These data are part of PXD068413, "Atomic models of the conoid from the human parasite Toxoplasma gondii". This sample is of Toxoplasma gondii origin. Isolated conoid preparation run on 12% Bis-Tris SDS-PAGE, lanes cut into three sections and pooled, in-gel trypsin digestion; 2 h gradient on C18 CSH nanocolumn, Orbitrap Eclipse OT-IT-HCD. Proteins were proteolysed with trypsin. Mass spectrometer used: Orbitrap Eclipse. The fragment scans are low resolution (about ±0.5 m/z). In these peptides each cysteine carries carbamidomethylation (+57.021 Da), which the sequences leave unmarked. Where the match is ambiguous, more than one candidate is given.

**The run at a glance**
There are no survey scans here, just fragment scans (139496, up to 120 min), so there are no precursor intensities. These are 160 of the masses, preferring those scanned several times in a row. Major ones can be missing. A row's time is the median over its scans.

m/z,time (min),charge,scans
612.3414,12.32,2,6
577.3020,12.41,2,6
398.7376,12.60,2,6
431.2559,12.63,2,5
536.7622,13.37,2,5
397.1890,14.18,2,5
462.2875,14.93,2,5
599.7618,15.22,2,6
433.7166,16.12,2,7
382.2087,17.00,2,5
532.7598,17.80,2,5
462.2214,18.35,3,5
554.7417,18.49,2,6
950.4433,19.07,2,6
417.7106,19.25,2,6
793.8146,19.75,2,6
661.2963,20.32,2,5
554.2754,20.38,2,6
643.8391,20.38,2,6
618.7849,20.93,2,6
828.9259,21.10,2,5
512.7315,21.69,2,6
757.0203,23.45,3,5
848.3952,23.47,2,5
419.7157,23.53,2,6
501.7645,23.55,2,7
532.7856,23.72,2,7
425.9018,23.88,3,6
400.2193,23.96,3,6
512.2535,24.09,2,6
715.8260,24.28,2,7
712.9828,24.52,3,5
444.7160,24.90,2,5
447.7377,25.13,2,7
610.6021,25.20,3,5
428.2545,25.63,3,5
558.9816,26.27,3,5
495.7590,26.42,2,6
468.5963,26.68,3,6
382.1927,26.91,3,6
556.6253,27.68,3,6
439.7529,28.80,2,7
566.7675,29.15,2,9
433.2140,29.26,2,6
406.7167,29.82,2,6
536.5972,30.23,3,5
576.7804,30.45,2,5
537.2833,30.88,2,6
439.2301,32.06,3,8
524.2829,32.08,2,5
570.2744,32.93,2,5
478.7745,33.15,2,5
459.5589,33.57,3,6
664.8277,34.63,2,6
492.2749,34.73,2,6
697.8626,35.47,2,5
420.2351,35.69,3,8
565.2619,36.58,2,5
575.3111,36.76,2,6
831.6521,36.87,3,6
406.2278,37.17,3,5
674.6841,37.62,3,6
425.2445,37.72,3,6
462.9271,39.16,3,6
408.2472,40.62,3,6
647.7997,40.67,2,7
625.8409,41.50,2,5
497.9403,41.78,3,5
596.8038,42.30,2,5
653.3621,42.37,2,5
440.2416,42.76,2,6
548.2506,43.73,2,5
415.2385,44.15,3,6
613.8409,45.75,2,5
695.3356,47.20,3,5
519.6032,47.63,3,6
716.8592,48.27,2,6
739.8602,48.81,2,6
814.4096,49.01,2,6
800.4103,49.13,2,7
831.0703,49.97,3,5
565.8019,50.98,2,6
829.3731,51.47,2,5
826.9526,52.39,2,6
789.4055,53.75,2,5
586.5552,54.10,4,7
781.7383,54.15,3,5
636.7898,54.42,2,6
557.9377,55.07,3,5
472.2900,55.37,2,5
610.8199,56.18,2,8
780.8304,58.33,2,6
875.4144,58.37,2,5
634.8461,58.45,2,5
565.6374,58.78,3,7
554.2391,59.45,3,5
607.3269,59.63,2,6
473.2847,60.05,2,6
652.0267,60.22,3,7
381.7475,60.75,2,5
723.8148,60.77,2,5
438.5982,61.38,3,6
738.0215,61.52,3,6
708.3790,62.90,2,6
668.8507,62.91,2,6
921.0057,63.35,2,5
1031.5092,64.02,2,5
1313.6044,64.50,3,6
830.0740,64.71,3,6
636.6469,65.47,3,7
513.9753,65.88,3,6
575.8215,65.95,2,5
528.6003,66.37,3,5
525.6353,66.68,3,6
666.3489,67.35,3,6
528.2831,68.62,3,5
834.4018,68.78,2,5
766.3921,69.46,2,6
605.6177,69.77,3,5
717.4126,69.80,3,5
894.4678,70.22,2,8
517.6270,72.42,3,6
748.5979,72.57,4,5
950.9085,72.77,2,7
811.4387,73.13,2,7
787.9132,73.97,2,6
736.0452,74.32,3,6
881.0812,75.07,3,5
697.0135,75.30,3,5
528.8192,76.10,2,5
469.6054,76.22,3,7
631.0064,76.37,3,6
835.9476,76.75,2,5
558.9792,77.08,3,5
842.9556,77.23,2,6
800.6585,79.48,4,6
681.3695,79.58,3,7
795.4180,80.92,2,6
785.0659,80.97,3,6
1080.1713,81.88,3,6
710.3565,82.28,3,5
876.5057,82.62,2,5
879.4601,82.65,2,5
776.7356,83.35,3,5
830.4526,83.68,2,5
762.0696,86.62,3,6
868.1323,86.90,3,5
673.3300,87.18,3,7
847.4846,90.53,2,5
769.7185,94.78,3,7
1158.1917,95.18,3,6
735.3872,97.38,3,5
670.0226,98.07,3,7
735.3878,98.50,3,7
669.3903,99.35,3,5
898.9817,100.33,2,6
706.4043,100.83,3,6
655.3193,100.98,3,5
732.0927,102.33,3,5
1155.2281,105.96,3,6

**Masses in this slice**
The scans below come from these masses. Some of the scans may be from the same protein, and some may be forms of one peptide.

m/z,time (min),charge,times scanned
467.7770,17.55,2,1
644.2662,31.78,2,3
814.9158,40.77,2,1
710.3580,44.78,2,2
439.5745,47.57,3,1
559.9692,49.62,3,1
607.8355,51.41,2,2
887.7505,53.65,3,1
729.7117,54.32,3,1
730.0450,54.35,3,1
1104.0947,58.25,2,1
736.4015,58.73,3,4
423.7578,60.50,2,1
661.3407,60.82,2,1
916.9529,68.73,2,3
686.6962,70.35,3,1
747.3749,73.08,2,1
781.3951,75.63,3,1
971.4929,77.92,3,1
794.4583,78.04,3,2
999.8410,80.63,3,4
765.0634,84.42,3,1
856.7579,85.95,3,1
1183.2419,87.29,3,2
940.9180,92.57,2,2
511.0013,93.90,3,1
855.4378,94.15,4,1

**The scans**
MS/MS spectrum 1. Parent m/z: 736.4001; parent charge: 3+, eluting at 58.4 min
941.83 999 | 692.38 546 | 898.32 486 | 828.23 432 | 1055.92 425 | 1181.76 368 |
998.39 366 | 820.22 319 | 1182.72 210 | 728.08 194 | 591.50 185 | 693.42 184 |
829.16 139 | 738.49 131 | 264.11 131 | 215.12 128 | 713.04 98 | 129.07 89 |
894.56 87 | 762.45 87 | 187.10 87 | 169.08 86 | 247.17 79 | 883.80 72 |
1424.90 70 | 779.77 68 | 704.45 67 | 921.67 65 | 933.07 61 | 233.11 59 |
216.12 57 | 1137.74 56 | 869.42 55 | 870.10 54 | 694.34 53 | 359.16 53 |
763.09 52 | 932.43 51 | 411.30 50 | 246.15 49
Matches: {"AAPALEPPPSHAVAVDAPVVGGGK": "weak"}
Source protein: Uncharacterized protein (TGME49_263810, S8GDA9), if the peptide is right
Fragment matches:
mz,ion
129.07,y1-H2O
187.10,y2-NH3
713.04,y23(3+)
762.45,b16(2+)
779.77,y17(2+)
828.23,y18(2+)
898.32,y10

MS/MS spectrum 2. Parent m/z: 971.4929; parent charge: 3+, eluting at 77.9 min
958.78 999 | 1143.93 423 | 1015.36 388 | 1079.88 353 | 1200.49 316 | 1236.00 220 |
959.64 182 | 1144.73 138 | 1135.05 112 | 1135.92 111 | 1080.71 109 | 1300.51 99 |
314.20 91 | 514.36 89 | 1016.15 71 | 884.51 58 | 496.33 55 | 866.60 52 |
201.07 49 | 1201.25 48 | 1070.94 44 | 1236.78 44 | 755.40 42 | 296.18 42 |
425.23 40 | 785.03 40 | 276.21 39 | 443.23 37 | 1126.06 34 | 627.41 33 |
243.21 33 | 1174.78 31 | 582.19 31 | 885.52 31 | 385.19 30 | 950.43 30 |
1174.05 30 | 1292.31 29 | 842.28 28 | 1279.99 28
Matches: {"EALEALQEIPSYQTVEVPRPQEETR": "very strong"}
Source protein: Uncharacterized protein (TGME49_263810, S8GDA9)
Fragment matches:
mz,ion
201.07,b2
276.21,y2
296.18,b3-H2O
314.20,b3
425.23,b4-H2O
443.23,b4
496.33,b5-H2O
514.36,b5
627.41,b6
755.40,b7
785.03,y13(2+)
884.51,b8
885.52,b8 isotope
958.78,y16(2+)
1015.36,y17(2+)
1079.88,y18(2+)
1126.06,b20(2+)
1135.05,y19-NH3(2+) or y19-H2O(2+)
1143.93,y19(2+)
1200.49,y20(2+)
1236.00,y21(2+)
1300.51,y22(2+)

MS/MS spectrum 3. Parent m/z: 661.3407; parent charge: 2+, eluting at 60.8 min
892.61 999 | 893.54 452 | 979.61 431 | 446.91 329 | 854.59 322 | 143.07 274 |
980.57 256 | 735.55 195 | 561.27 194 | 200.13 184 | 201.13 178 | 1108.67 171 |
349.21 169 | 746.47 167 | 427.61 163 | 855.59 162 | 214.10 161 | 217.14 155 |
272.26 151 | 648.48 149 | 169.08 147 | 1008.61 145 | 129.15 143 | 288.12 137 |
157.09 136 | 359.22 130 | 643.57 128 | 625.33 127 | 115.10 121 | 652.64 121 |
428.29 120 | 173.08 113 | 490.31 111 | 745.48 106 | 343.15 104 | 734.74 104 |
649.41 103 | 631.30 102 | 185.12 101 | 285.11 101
Matches: {"AAAESPFSLVSSR": "very strong"}
Source protein: non-specific serine/threonine protein kinase (TGME49_229630, S8F350)
Fragment matches:
mz,ion
115.10,a2
143.07,b2
157.09,y1-H2O
214.10,b3
343.15,b4
349.21,y3
446.91,y8(2+)
490.31,y9(2+)
561.27,y5
631.30,y6-NH3
648.48,y6
652.64,precursor-H2O(2+)
892.61,y8
893.54,y8 isotope
979.61,y9
980.57,y9 isotope
1108.67,y10

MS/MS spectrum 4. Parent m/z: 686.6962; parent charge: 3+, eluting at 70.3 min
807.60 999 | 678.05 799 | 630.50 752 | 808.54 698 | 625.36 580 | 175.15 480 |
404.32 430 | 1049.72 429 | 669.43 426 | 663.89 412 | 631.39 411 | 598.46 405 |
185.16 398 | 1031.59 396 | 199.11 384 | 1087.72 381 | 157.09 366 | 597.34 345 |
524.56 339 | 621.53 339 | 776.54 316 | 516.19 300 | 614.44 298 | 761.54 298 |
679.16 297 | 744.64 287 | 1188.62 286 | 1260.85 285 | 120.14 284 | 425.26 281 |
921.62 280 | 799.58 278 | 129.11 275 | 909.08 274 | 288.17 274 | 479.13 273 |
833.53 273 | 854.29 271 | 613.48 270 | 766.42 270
Matches: {"GAGPASSGTLPLGANPLGDLHR": "strong"}
Source protein: Gas41, putative (TGME49_215730, A0A125YVF1)
Fragment matches:
mz,ion
129.11,b2
157.09,y1-H2O or y2(2+)
175.15,y1
404.32,y7(2+)
425.26,y3
597.34,y5
625.36,y19(3+)
630.50,y12(2+)
766.42,y15(2+)
799.58,b10
807.60,y7
921.62,y8
1049.72,y10

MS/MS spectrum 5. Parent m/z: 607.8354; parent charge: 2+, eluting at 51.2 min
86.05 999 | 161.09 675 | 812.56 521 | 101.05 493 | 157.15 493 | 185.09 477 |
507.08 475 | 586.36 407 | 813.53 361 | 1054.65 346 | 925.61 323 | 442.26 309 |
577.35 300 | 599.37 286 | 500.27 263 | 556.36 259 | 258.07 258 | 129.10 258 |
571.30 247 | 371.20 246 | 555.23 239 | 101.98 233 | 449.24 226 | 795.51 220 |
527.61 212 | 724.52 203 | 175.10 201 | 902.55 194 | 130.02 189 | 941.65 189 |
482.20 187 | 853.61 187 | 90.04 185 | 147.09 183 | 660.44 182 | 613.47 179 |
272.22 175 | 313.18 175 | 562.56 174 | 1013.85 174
Matches: {"LAQELKEIEAA": "very strong"}
Source protein: Cytochrome c oxidase subunit, putative (TGME49_209260, A0A125YN86)
Fragment matches:
mz,ion
90.04,y1
157.15,a2
161.09,y2
185.09,b2
272.22,y3-H2O
313.18,b3
442.26,b4
555.23,b5
660.44,y6
795.51,b7-NH3
812.56,b7
902.55,y8
925.61,b8
1054.65,b9

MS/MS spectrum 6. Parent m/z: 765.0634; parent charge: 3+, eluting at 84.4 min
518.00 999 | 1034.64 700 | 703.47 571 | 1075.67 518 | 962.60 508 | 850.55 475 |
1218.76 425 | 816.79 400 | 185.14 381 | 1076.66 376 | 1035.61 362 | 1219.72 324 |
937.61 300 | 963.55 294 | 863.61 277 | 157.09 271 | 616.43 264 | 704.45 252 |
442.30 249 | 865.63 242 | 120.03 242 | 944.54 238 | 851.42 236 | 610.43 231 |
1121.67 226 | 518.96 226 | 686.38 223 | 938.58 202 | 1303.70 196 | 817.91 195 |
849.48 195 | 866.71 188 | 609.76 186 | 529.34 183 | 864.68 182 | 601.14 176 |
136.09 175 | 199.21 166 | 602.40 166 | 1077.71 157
Matches: {"VDDDKLYLLPSPSFSSSPLGR": "very strong"}
Source protein: non-specific serine/threonine protein kinase (TGME49_229630, S8F350)
Fragment matches:
mz,ion
136.09,immonium Y
442.30,y4
518.00,y10(2+)
529.34,y5
601.14,y12-H2O(2+)
609.76,y12(2+)
616.43,y6
686.38,b6
703.47,y7
704.45,y7 isotope
849.48,b7
850.55,y8
851.42,y8 isotope
937.61,y9
938.58,y9 isotope
944.54,b8-H2O
962.60,b8
963.55,b8 isotope
1034.64,y10
1035.61,y10 isotope
1075.67,b9
1076.66,b9 isotope
1121.67,y11
1218.76,y12
1219.72,y12 isotope

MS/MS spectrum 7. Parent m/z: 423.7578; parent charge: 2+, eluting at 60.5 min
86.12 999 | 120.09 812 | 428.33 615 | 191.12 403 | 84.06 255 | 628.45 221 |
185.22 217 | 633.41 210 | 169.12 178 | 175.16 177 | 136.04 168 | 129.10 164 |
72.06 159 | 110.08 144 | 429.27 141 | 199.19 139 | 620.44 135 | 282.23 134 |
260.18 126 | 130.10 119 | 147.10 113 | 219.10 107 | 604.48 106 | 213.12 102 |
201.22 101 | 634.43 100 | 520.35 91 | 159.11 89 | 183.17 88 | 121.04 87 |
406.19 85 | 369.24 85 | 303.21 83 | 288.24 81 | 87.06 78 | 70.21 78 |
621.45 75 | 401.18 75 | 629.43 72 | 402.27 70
Matches: {"AFSIPALK": "very strong"}
Source protein: non-specific serine/threonine protein kinase (TGME49_229630, S8F350)
Fragment matches:
mz,ion
70.21,immonium P
86.12,immonium L/I
120.09,immonium F
129.10,y1-H2O
147.10,y1
191.12,a2
219.10,b2
260.18,y2
401.18,b4-H2O
428.33,y4
429.27,y4 isotope
628.45,y6
629.43,y6 isotope

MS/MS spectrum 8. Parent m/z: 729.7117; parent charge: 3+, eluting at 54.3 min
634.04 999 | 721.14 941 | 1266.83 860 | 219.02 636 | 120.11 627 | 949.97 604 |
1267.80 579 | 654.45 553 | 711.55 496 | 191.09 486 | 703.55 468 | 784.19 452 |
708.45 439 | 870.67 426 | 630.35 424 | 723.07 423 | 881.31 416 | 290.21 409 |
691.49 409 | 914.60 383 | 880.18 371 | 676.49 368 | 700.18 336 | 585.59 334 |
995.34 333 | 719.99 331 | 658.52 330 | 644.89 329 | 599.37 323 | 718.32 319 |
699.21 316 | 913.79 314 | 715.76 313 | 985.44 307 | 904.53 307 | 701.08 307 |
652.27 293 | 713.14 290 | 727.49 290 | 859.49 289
Matches: {"FAAASSSSIVPHQVASSAGSLGR": "strong"}
Source protein: non-specific serine/threonine protein kinase (TGME49_229630, S8F350)
Fragment matches:
mz,ion
120.11,immonium F
191.09,a2
219.02,b2
290.21,b3
585.59,y12(2+)
634.04,y13(2+)
727.49,b15(2+)
870.67,y18(2+)
904.53,y10
949.97,y20(2+)
985.44,y21(2+)
1266.83,y13
1267.80,y13 isotope

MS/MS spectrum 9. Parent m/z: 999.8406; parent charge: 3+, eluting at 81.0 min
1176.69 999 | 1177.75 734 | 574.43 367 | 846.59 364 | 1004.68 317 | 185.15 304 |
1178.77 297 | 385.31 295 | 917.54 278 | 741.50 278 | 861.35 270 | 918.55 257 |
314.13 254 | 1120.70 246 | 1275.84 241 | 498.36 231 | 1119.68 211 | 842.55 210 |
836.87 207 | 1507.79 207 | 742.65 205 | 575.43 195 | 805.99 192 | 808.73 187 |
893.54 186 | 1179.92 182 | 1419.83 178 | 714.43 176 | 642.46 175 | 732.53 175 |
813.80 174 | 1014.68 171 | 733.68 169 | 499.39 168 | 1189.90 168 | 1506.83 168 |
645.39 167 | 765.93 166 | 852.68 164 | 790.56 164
Matches: {"ALEALSGVTTAYVGSASGSVGDSANSASGAVLK": "very strong"}
Source protein: non-specific serine/threonine protein kinase (TGME49_229630, S8F350)
Fragment matches:
mz,ion
185.15,b2
314.13,b3
385.31,b4
498.36,b5
574.43,y6
642.46,b7
645.39,y7
714.43,y8-H2O
732.53,y8
741.50,b8
842.55,b9
846.59,y9
852.68,y20-H2O(2+)
917.54,y10
1004.68,y11
1014.68,b11
1119.68,y12
1176.69,y13
1275.84,y14 or b29-H2O(2+)
1419.83,y16
1506.83,y17

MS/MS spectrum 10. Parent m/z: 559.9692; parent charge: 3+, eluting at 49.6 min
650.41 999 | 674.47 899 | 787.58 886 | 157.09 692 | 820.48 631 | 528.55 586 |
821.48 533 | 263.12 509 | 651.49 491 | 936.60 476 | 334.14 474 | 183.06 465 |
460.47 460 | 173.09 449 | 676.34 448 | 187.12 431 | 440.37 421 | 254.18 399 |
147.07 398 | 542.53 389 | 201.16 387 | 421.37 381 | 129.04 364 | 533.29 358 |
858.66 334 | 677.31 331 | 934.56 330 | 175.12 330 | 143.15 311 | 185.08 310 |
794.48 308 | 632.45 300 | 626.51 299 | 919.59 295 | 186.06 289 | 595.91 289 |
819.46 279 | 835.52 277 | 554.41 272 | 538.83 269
Matches: {"VTALDLETGQPIAGHR": "very strong"}
Source protein: non-specific serine/threonine protein kinase (TGME49_229630, S8F350)
Fragment matches:
mz,ion
157.09,y1-H2O or y2(2+)
173.09,a2
175.12,y1
201.16,b2
440.37,y4
533.29,y10(2+)
632.45,y6-H2O
650.41,y6
651.49,y6 isotope
835.52,y8
919.59,y9-NH3
936.60,y9

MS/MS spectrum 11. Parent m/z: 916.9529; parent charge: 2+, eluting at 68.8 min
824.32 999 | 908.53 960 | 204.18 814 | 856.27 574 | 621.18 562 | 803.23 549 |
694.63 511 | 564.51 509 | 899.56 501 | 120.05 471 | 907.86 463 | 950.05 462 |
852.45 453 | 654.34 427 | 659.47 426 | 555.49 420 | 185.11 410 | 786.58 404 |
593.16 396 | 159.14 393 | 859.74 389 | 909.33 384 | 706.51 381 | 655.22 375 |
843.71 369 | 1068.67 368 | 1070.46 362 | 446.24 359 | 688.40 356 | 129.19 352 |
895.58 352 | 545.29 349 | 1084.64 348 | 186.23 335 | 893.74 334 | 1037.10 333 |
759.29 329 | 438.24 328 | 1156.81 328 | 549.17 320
Matches: {"WPAGHQAYSELFLEGK": "very strong"}
Source protein: Cytochrome c oxidase subunit, putative (TGME49_209260, A0A125YN86)
Fragment matches:
mz,ion
120.05,immonium F
129.19,y1-H2O
204.18,y2
446.24,y4
549.17,b5
593.16,y5
706.51,y6
907.86,precursor-H2O(2+)
1156.81,y10

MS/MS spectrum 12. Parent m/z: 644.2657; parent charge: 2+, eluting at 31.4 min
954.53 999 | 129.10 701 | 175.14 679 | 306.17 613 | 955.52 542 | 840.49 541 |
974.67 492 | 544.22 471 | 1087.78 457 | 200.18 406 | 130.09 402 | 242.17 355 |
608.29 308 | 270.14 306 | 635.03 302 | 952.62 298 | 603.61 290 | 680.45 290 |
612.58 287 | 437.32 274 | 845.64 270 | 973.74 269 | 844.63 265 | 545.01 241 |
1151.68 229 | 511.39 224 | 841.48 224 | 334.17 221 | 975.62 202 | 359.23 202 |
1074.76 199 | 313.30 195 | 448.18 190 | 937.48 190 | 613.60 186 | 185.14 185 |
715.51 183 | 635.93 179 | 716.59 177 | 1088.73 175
Matches: {"M[Oxidation]WNCNEYVR": "very strong"}
Source protein: Cytochrome c oxidase subunit, putative (TGME49_209260, A0A125YN86)
Fragment matches:
mz,ion
175.14,y1
306.17,a2
334.17,b2
437.32,y3
448.18,b3
608.29,b4
635.03,precursor-H2O(2+)
680.45,y5
840.49,y6
841.48,y6 isotope
937.48,y7-NH3
954.53,y7
955.52,y7 isotope

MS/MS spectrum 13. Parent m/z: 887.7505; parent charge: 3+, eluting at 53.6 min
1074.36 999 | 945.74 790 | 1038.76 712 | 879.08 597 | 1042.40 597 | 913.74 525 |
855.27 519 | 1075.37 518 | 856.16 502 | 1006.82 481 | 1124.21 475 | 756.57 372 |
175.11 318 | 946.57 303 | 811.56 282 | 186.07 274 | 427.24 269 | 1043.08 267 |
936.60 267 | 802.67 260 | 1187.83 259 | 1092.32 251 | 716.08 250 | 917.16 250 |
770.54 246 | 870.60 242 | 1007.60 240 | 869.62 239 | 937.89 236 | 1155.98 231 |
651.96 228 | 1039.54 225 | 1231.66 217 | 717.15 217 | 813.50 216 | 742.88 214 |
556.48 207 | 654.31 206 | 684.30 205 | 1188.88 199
Matches: {"GQTGAVAWGTETAPSAPADVAEDM[Oxidation]RR isolated at M+1": "moderate"}
Source protein: non-specific serine/threonine protein kinase (TGME49_229630, S8F350), if the peptide is right
Fragment matches:
mz,ion
175.11,y1
186.07,b2
716.08,y13(2+)
917.16,y17(2+)
936.60,y18-H2O(2+)
945.74,y18(2+)
1038.76,y19(2+)
1074.36,y20(2+)
1092.32,b23(2+)
1187.83,y23(2+)

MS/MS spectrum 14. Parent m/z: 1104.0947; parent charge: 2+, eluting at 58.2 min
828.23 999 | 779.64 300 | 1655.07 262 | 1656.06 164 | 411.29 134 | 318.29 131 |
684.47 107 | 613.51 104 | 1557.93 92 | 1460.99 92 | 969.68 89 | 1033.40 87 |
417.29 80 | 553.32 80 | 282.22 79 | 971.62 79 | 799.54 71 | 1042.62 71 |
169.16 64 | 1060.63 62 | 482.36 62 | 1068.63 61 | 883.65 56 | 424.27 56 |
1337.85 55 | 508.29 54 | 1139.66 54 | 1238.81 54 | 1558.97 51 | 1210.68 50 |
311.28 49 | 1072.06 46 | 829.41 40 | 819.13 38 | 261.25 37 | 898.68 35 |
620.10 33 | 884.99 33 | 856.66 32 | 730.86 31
Matches: {"AAPALEPPPSHAVAVDAPVVGGGK": "very strong"}
Source protein: Uncharacterized protein (TGME49_263810, S8GDA9)
Fragment matches:
mz,ion
261.25,y3
311.28,b4
318.29,y4
417.29,y5
424.27,b5
553.32,b6
613.51,y7
620.10,b13(2+)
684.47,y8
730.86,y16(2+)
779.64,y17(2+)
799.54,y9
819.13,y18-H2O(2+)
828.23,y18(2+)
883.65,y19-H2O(2+)
898.68,y10
969.68,y11
1033.40,y22(2+)
1210.68,a13
1238.81,b13
1460.99,y16
1557.93,y17
1558.97,y17 isotope
1655.07,y18
1656.06,y18 isotope

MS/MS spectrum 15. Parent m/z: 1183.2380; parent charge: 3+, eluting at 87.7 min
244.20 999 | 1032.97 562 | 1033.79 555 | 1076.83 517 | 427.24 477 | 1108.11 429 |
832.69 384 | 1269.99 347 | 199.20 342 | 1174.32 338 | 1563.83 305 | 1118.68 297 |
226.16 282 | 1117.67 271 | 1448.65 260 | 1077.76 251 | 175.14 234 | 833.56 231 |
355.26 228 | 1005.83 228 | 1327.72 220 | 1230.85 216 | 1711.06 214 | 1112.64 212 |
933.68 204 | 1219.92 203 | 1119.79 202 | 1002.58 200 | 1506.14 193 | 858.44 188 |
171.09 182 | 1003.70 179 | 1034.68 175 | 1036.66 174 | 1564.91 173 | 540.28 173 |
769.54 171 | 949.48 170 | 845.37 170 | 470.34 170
Matches: {"LLPTLDLEDVNTAQTTTHIDDEYAYAGVEDPK": "strong"}
Source protein: Brix domain containing protein (TGME49_310380, A0A125YFV9)
Fragment matches:
mz,ion
199.20,a2
226.16,y2-H2O
244.20,y2
470.34,y4-H2O
949.48,y9
1076.83,y19(2+)
1108.11,y30(3+)
1112.64,y10 or y20(2+)
1219.92,y22(2+)
1269.99,y23(2+)
1448.65,y26(2+)
1506.14,y27(2+)

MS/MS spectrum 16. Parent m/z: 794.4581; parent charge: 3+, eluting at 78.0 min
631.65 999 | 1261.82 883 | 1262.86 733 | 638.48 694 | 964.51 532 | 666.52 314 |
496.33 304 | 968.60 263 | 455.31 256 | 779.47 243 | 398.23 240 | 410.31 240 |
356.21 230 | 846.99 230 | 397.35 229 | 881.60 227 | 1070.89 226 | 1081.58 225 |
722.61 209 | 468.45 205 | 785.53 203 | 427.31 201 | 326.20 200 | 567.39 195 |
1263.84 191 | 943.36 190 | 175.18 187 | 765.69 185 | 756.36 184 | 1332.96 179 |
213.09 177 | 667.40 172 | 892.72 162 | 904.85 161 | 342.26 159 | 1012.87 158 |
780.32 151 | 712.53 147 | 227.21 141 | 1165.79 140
Matches: {"AGLNVPEVAVVAPPVSPVPAKVDR": "strong"}
Source protein: non-specific serine/threonine protein kinase (TGME49_229630, S8F350)
Fragment matches:
mz,ion
175.18,y1
356.21,b4
427.31,a5
455.31,b5
631.65,y12(2+)
881.60,y8
964.51,y19(2+)
968.60,y9
1070.89,y21(2+)
1261.82,y12
1262.86,y12 isotope

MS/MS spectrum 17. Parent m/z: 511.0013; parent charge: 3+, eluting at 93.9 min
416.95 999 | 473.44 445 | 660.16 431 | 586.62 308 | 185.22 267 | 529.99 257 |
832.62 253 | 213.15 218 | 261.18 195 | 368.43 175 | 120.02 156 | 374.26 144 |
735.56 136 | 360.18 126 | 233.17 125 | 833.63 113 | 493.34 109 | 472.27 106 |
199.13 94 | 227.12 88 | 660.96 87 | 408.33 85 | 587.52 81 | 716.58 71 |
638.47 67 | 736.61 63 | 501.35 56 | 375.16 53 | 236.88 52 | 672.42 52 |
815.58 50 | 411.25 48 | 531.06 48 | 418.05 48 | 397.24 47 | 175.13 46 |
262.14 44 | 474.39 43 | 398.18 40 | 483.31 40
Matches: {"VLFLLLPPPLRPR": "very strong"}
Source protein: non-specific serine/threonine protein kinase (TGME49_229630, S8F350)
Fragment matches:
mz,ion
120.02,immonium F
175.13,y1
185.22,a2
213.15,b2
360.18,b3
368.43,y6(2+)
411.25,y3-NH3
416.95,y7(2+)
473.44,b4 or y8(2+)
529.99,y9(2+)
586.62,y10(2+)
638.47,y5
660.16,y11(2+)
716.58,y12(2+)
735.56,y6
736.61,y6 isotope
815.58,y7-NH3
832.62,y7
833.63,y7 isotope

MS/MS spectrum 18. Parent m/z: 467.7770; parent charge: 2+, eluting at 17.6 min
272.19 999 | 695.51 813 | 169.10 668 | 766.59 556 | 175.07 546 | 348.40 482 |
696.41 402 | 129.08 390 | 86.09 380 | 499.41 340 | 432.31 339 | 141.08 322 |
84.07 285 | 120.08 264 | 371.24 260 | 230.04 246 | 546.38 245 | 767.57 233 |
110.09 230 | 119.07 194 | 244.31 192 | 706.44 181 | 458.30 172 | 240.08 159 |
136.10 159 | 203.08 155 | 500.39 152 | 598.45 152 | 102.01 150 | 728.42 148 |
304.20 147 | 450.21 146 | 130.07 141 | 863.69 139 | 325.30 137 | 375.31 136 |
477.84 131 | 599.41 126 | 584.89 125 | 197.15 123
Matches: {"APAPVQPVR": "very strong"}
Source protein: non-specific serine/threonine protein kinase (TGME49_229630, S8F350)
Fragment matches:
mz,ion
141.08,a2
169.10,b2
175.07,y1
240.08,b3
348.40,y6(2+)
371.24,y3
432.31,y8(2+)
499.41,y4
500.39,y4 isotope
546.38,b6-H2O
598.45,y5
695.51,y6
696.41,y6 isotope
766.59,y7
767.57,y7 isotope
863.69,y8

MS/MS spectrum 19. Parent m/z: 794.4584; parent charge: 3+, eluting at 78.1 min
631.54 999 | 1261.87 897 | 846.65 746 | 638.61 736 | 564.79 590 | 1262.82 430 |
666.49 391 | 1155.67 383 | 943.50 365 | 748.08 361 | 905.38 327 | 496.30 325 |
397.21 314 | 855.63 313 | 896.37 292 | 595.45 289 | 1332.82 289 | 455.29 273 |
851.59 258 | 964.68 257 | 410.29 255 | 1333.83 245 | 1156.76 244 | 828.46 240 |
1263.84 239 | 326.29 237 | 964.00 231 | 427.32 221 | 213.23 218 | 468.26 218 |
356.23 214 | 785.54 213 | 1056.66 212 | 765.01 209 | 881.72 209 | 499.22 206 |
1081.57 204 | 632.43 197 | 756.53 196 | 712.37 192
The same precursor as scan 16 and at about the same time. Shared peaks include that scan's b4, b5, y8, y12 and y12(2+).
Matches: {"AGLNVPEVAVVAPPVSPVPAKVDR": "strong"}
Source protein: non-specific serine/threonine protein kinase (TGME49_229630, S8F350)
Fragment matches:
mz,ion
356.23,b4
427.32,a5
455.29,b5
631.54,y12(2+)
851.59,b9
881.72,y8
964.00,y19(2+)
1155.67,y23(2+)
1261.87,y12
1262.82,y12 isotope
1332.82,y13
1333.83,y13 isotope

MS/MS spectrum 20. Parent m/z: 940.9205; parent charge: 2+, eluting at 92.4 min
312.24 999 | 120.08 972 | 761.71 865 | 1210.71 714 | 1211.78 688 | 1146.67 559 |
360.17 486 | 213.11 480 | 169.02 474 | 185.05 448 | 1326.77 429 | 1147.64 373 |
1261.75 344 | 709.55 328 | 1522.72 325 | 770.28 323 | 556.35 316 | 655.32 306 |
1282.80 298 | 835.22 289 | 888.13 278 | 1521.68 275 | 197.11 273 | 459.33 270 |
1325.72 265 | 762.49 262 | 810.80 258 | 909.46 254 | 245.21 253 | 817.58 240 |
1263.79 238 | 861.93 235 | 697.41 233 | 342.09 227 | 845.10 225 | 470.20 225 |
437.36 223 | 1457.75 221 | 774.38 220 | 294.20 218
Matches: {"DPFPVDPDVEDVFDM[Oxidation]K": "very strong"}
Source protein: Cytochrome c oxidase subunit, putative (TGME49_209260, A0A125YN86)
Fragment matches:
mz,ion
120.08,immonium F
185.05,a2
213.11,b2
294.20,y2
342.09,b3-H2O
360.17,b3
556.35,y4 or b5
655.32,y5
761.71,y13(2+)
770.28,y6
835.22,y14(2+)
1210.71,y10
1211.78,y10 isotope
1325.72,b12 or y11
1521.68,y13
1522.72,y13 isotope

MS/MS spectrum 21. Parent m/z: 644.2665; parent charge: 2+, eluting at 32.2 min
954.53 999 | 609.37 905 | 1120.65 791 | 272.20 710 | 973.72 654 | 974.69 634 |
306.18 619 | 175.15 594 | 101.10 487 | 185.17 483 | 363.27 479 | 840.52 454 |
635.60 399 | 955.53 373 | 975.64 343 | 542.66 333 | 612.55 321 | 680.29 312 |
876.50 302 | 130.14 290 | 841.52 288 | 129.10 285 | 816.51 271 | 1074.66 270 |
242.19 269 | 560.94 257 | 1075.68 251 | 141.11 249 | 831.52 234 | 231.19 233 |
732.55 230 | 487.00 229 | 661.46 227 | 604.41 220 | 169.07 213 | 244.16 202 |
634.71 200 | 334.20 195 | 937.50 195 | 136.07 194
The same precursor as scan 12. The peaks in common include that scan's b2, y1, y5, y6 and y7.
Matches: {"M[Oxidation]WNCNEYVR": "very strong"}
Source protein: Cytochrome c oxidase subunit, putative (TGME49_209260, A0A125YN86)
Fragment matches:
mz,ion
136.07,immonium Y
175.15,y1
306.18,a2
334.20,b2
635.60,precursor-H2O(2+)
680.29,y5
840.52,y6
841.52,y6 isotope
937.50,y7-NH3
954.53,y7
955.53,y7 isotope

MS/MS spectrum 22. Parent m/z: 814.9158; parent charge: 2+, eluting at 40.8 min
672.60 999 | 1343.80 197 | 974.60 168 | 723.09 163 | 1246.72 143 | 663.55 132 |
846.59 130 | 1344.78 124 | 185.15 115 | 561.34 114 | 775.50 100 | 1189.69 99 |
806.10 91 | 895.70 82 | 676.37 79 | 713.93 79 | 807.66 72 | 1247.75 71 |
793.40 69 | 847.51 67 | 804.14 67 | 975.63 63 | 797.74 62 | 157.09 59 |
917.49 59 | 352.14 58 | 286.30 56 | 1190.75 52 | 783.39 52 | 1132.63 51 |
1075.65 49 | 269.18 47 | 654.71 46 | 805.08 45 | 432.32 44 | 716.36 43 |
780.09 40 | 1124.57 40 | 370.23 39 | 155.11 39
Matches: {"ALTPGGGTGAAVDEVGTR": "very strong"}
Source protein: non-specific serine/threonine protein kinase (TGME49_229630, S8F350)
Fragment matches:
mz,ion
185.15,b2
286.30,b3
432.32,y4
561.34,y5
663.55,y15-H2O(2+)
672.60,y15(2+)
676.37,y6
713.93,y16-H2O(2+)
723.09,y16(2+)
775.50,y7
783.39,b10
806.10,precursor-H2O(2+)
846.59,y8
847.51,y8 isotope
917.49,y9
974.60,y10
975.63,y10 isotope
1075.65,y11
1132.63,y12
1189.69,y13
1190.75,y13 isotope
1246.72,y14
1247.75,y14 isotope
1343.80,y15
1344.78,y15 isotope

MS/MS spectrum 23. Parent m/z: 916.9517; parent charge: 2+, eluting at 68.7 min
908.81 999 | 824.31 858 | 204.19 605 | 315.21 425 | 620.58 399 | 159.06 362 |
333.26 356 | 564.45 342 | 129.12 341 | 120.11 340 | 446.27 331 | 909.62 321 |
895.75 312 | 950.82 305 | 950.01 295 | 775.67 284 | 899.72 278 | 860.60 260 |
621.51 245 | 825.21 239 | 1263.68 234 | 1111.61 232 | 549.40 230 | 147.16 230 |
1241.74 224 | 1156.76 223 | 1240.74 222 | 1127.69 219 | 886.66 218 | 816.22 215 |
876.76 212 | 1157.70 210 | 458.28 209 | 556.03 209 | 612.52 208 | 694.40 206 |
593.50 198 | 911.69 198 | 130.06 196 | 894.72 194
Same precursor as scan 11 and at about the same time. Recurring here: that scan's b5, y2, y4, y5 and y10.
Matches: {"WPAGHQAYSELFLEGK": "very strong"}
Source protein: Cytochrome c oxidase subunit, putative (TGME49_209260, A0A125YN86)
Fragment matches:
mz,ion
120.11,immonium F
129.12,y1-H2O
147.16,y1
204.19,y2
315.21,y3-H2O
333.26,y3
446.27,y4
549.40,b5
564.45,b10(2+)
593.50,y5
694.40,b12(2+)
775.67,y14(2+)
824.31,y15(2+)
908.81,precursor-NH3(2+)
1127.69,b10
1156.76,y10
1240.74,b11

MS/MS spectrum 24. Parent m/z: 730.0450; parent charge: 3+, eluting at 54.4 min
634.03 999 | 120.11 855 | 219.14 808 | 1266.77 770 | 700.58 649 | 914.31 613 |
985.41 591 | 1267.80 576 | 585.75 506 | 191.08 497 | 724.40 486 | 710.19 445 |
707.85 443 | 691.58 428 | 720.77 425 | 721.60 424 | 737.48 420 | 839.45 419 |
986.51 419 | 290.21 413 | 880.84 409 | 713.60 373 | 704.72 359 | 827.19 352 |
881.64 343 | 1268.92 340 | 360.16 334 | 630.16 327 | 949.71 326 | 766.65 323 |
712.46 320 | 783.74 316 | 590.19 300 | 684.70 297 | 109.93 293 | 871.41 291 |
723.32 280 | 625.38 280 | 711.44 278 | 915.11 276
Matches: {"FAAASSSSIVPHQVASSAGSLGR isolated at M+1": "strong"}
Source protein: non-specific serine/threonine protein kinase (TGME49_229630, S8F350)
Fragment matches:
mz,ion
109.93,immonium H
120.11,immonium F
191.08,a2
219.14,b2
290.21,b3
585.75,y12(2+)
634.03,y13(2+)
783.74,y16(2+)
827.19,y17(2+)
914.31,y19(2+)
949.71,y20(2+)
985.41,y21(2+)
1266.77,y13
1267.80,y13 isotope

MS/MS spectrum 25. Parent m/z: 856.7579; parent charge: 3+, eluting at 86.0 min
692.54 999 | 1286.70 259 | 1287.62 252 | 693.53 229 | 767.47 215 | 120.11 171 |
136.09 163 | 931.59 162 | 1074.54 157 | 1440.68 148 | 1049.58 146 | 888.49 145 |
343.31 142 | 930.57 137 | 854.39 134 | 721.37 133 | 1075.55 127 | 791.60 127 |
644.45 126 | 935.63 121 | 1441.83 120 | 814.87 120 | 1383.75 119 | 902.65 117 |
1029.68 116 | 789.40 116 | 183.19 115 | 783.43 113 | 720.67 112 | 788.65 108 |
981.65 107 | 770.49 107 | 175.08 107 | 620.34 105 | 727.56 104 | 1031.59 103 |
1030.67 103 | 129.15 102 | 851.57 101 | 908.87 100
Matches: {"FPAPIAAVYVVGPPDGEGETEEPAR": "strong"}
Source protein: non-specific serine/threonine protein kinase (TGME49_229630, S8F350)
Fragment matches:
mz,ion
120.11,immonium F
136.09,immonium Y
175.08,y1
343.31,y3
692.54,y13(2+)
767.47,b8 or b16-H2O(2+)
770.49,y15(2+)
888.49,y8
930.57,b9
1029.68,b10
1074.54,y10
1075.55,y10 isotope
1286.70,y12
1287.62,y12 isotope
1383.75,y13
1440.68,y14
1441.83,y14 isotope

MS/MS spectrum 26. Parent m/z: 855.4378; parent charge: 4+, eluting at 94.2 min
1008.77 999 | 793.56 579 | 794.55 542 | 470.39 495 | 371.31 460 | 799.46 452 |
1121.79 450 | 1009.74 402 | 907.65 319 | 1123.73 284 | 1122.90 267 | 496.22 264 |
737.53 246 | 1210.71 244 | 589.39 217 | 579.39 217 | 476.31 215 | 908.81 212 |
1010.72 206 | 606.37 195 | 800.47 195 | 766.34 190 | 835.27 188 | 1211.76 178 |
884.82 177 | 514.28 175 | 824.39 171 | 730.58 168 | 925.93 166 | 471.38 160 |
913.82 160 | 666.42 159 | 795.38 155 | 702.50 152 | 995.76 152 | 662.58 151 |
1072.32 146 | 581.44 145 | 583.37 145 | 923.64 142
Matches: {"EDATDLLVRPIELQGACTLLSAEEGASPGHLR": "strong"}
Source protein: non-specific serine/threonine protein kinase (TGME49_229630, S8F350)
Fragment matches:
mz,ion
514.28,b5-H2O
579.39,y5
662.58,y13(2+)
666.42,y6
737.53,y7
794.55,y8
795.38,y8 isotope
913.82,y18(2+)
923.64,y9
925.93,y26(3+)
1123.73,y11
1210.71,y12
1211.76,y12 isotope

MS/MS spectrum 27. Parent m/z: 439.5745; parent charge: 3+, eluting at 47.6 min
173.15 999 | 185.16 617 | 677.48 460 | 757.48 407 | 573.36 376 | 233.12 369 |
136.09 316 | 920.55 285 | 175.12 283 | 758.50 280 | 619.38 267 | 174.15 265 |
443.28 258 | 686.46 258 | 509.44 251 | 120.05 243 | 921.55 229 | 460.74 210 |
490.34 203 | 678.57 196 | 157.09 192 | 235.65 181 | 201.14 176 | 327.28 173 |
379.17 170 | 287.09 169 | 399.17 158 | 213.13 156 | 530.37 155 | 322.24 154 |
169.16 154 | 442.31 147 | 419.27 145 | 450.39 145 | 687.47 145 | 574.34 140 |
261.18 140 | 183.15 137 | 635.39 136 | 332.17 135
Matches: {"VLSPYALHNFR": "very strong"}
Source protein: non-specific serine/threonine protein kinase (TGME49_229630, S8F350)
Fragment matches:
mz,ion
120.05,immonium F
136.09,immonium Y
157.09,y1-H2O
175.12,y1
185.16,a2
213.13,b2
322.24,y2
379.17,y6(2+) or b4-H2O
419.27,y3-NH3
460.74,y7(2+)
509.44,y8(2+)
573.36,y4
574.34,y4 isotope
686.46,y5
687.47,y5 isotope
757.48,y6
920.55,y7

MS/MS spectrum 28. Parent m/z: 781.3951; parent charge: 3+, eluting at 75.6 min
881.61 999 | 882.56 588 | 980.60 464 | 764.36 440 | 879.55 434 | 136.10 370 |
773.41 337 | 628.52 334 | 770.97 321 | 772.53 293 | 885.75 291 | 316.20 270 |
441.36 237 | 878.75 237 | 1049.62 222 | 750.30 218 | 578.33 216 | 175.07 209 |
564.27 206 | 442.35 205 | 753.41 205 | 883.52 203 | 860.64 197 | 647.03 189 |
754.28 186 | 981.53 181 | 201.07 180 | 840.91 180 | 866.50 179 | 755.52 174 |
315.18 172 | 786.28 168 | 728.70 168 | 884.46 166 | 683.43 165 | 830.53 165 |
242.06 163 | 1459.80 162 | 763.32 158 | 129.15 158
Matches: {"QWGEGAAAIPFAYVPSSQHAVR": "strong"}
Source protein: non-specific serine/threonine protein kinase (TGME49_229630, S8F350)
Fragment matches:
mz,ion
136.10,immonium Y
175.07,y1
315.18,b2
441.36,y8(2+)
683.43,b7-NH3
753.41,b8-H2O
770.97,b15-H2O(2+)
786.28,y14(2+)
866.50,b9-H2O
881.61,y8
882.56,y8 isotope
980.60,y9

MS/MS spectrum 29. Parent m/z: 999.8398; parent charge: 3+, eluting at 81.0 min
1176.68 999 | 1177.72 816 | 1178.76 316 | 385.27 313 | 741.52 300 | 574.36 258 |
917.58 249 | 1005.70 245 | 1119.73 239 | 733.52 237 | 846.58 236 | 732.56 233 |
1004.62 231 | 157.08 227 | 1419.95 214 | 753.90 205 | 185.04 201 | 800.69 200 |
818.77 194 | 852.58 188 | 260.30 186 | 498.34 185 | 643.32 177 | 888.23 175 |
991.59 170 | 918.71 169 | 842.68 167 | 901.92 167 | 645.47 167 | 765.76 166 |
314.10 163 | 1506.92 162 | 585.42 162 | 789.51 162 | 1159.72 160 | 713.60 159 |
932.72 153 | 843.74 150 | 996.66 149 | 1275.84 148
Same precursor as scan 9 and at about the same time. Recurring here: scan 9's y7, y8, y9, y10, y11, y12, y13 and y17.
Matches: {"ALEALSGVTTAYVGSASGSVGDSANSASGAVLK": "very strong"}
Source protein: non-specific serine/threonine protein kinase (TGME49_229630, S8F350)
Fragment matches:
mz,ion
260.30,y2
385.27,b4
498.34,b5
574.36,y6
585.42,b6
645.47,y7
732.56,y8
741.52,b8
753.90,y17(2+)
789.51,y18(2+)
818.77,b18(2+)
842.68,b9
846.58,y9
852.58,y20-H2O(2+)
917.58,y10
918.71,y10 isotope
996.66,b11-H2O
1004.62,y11
1119.73,y12
1159.72,b12-H2O
1176.68,y13
1275.84,y14
1506.92,y17

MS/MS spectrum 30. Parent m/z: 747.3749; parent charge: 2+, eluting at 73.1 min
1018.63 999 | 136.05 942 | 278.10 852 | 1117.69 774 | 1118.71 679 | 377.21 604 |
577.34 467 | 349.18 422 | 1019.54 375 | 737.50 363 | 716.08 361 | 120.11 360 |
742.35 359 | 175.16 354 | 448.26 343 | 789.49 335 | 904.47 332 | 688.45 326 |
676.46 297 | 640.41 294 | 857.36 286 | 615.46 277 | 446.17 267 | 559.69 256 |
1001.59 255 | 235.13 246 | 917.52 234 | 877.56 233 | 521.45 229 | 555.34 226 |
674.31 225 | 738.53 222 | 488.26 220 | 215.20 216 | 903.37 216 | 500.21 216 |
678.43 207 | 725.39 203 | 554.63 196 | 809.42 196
Matches: {"GGYVVNDLVELCR": "very strong"}
Source protein: Brix domain containing protein (TGME49_310380, A0A125YFV9)
Fragment matches:
mz,ion
136.05,immonium Y
175.16,y1
278.10,b3
377.21,b4
448.26,y3
577.34,y4
676.46,y5
789.49,y6
904.47,y7
917.52,b9
1001.59,y8-NH3
1018.63,y8
1019.54,y8 isotope
1117.69,y9
1118.71,y9 isotope

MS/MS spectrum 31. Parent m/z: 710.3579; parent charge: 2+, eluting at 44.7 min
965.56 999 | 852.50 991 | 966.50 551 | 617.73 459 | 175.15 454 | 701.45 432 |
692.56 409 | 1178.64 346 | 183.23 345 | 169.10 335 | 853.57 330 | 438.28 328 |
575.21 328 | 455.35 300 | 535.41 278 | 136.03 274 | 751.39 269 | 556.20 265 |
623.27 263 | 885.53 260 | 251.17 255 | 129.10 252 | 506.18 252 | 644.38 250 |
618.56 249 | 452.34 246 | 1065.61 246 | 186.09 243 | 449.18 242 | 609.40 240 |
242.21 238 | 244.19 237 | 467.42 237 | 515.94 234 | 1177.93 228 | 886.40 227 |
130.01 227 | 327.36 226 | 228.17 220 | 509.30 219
Matches: {"GALNVLTTDSEGSR": "very strong"}
Source protein: NADP-dependent succinate-semialdehyde dehydrogenase (TGME49_257480, S8GL69)
Fragment matches:
mz,ion
129.10,b2
175.15,y1
242.21,b3
244.19,y2-H2O
438.28,b5-NH3
455.35,b5
535.41,y5
701.45,precursor-H2O(2+)
751.39,y7
852.50,y8
853.57,y8 isotope
885.53,b9
965.56,y9
966.50,y9 isotope
1178.64,y11

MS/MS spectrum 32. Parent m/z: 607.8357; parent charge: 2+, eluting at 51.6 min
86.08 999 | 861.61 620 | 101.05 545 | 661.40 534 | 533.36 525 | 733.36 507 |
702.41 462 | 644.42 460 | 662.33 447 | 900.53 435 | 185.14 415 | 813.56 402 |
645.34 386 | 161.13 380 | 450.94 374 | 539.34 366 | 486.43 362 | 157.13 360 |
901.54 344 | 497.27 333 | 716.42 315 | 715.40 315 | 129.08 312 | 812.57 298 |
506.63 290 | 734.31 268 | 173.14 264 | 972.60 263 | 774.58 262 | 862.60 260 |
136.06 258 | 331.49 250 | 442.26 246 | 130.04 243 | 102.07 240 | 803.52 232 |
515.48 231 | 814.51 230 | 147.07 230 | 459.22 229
Same precursor as scan 5 and at about the same time. Recurring here: scan 5's b2, b4, b7 and y2.
Matches: {"LAQELKEIEAA": "strong"}
Source protein: Cytochrome c oxidase subunit, putative (TGME49_209260, A0A125YN86)
Fragment matches:
mz,ion
157.13,a2
161.13,y2
185.14,b2
442.26,b4
812.57,b7

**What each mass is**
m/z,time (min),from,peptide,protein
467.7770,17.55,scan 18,APAPVQPVR,non-specific serine/threonine protein kinase (S8F350)
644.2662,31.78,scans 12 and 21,M[Oxidation]WNCNEYVR,"Cytochrome c oxidase subunit, putative (A0A125YN86)"
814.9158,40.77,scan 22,ALTPGGGTGAAVDEVGTR,non-specific serine/threonine protein kinase (S8F350)
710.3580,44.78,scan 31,GALNVLTTDSEGSR,NADP-dependent succinate-semialdehyde dehydrogenase (S8GL69)
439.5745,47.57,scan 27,VLSPYALHNFR,non-specific serine/threonine protein kinase (S8F350)
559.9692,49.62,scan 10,VTALDLETGQPIAGHR,non-specific serine/threonine protein kinase (S8F350)
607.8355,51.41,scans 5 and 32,LAQELKEIEAA,"Cytochrome c oxidase subunit, putative (A0A125YN86)"
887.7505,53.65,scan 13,GQTGAVAWGTETAPSAPADVAEDM[Oxidation]RR isolated at M+1 (uncertain),"non-specific serine/threonine protein kinase (S8F350), if the peptide is right"
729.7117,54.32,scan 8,FAAASSSSIVPHQVASSAGSLGR,non-specific serine/threonine protein kinase (S8F350)
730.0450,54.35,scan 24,FAAASSSSIVPHQVASSAGSLGR isolated at M+1,non-specific serine/threonine protein kinase (S8F350)
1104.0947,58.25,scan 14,AAPALEPPPSHAVAVDAPVVGGGK,Uncharacterized protein (S8GDA9)
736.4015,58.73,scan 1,AAPALEPPPSHAVAVDAPVVGGGK (uncertain),"Uncharacterized protein (S8GDA9), if the peptide is right"
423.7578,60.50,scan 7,AFSIPALK,non-specific serine/threonine protein kinase (S8F350)
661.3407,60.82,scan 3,AAAESPFSLVSSR,non-specific serine/threonine protein kinase (S8F350)
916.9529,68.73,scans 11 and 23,WPAGHQAYSELFLEGK,"Cytochrome c oxidase subunit, putative (A0A125YN86)"
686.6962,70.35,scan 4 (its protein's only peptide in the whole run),GAGPASSGTLPLGANPLGDLHR,"Gas41, putative (A0A125YVF1) (rests on one peptide)"
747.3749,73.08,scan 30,GGYVVNDLVELCR,Brix domain containing protein (A0A125YFV9)
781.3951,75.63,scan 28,QWGEGAAAIPFAYVPSSQHAVR,non-specific serine/threonine protein kinase (S8F350)
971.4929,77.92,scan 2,EALEALQEIPSYQTVEVPRPQEETR,Uncharacterized protein (S8GDA9)
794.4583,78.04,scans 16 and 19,AGLNVPEVAVVAPPVSPVPAKVDR,non-specific serine/threonine protein kinase (S8F350)
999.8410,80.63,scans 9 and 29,ALEALSGVTTAYVGSASGSVGDSANSASGAVLK,non-specific serine/threonine protein kinase (S8F350)
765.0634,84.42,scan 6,VDDDKLYLLPSPSFSSSPLGR,non-specific serine/threonine protein kinase (S8F350)
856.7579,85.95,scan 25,FPAPIAAVYVVGPPDGEGETEEPAR,non-specific serine/threonine protein kinase (S8F350)
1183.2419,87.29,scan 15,LLPTLDLEDVNTAQTTTHIDDEYAYAGVEDPK,Brix domain containing protein (A0A125YFV9)
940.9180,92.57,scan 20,DPFPVDPDVEDVFDM[Oxidation]K,"Cytochrome c oxidase subunit, putative (A0A125YN86)"
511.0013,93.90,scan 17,VLFLLLPPPLRPR,non-specific serine/threonine protein kinase (S8F350)
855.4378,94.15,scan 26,EDATDLLVRPIELQGACTLLSAEEGASPGHLR,non-specific serine/threonine protein kinase (S8F350)

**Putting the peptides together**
- Scans 2 and 14: 2 peptides of Uncharacterized protein (TGME49_263810, S8GDA9). These scans cover residues 50-74 and 151-174 of its 213 residues. Scan 1 may belong here too.
- Scans 3, 6, 7, 8, 9, 10, 16, 17, 18, 19, 22, 24, 25, 26, 27, 28 and 29: 14 peptides of non-specific serine/threonine protein kinase (TGME49_229630, S8F350). These scans cover residues 1763-1785, 1980-1995, 2167-2187, 2252-2276, 2364-2385, 2576-2595, 2714-2731, 2968-2980, 2994-3025, 3419-3431, 3814-3846, 3963-3986 and 4422-4429 of its 5072 residues. Scan 13 may belong here too.
- Scans 5, 11, 12, 20, 21, 23 and 32: 4 peptides of Cytochrome c oxidase subunit, putative (TGME49_209260, A0A125YN86). These scans cover residues 244-259, 267-291 and 300-310 of its 310 residues.
- Scans 15 and 30: 2 peptides of Brix domain containing protein (TGME49_310380, A0A125YFV9). These scans cover residues 54-85 and 118-130 of its 314 residues.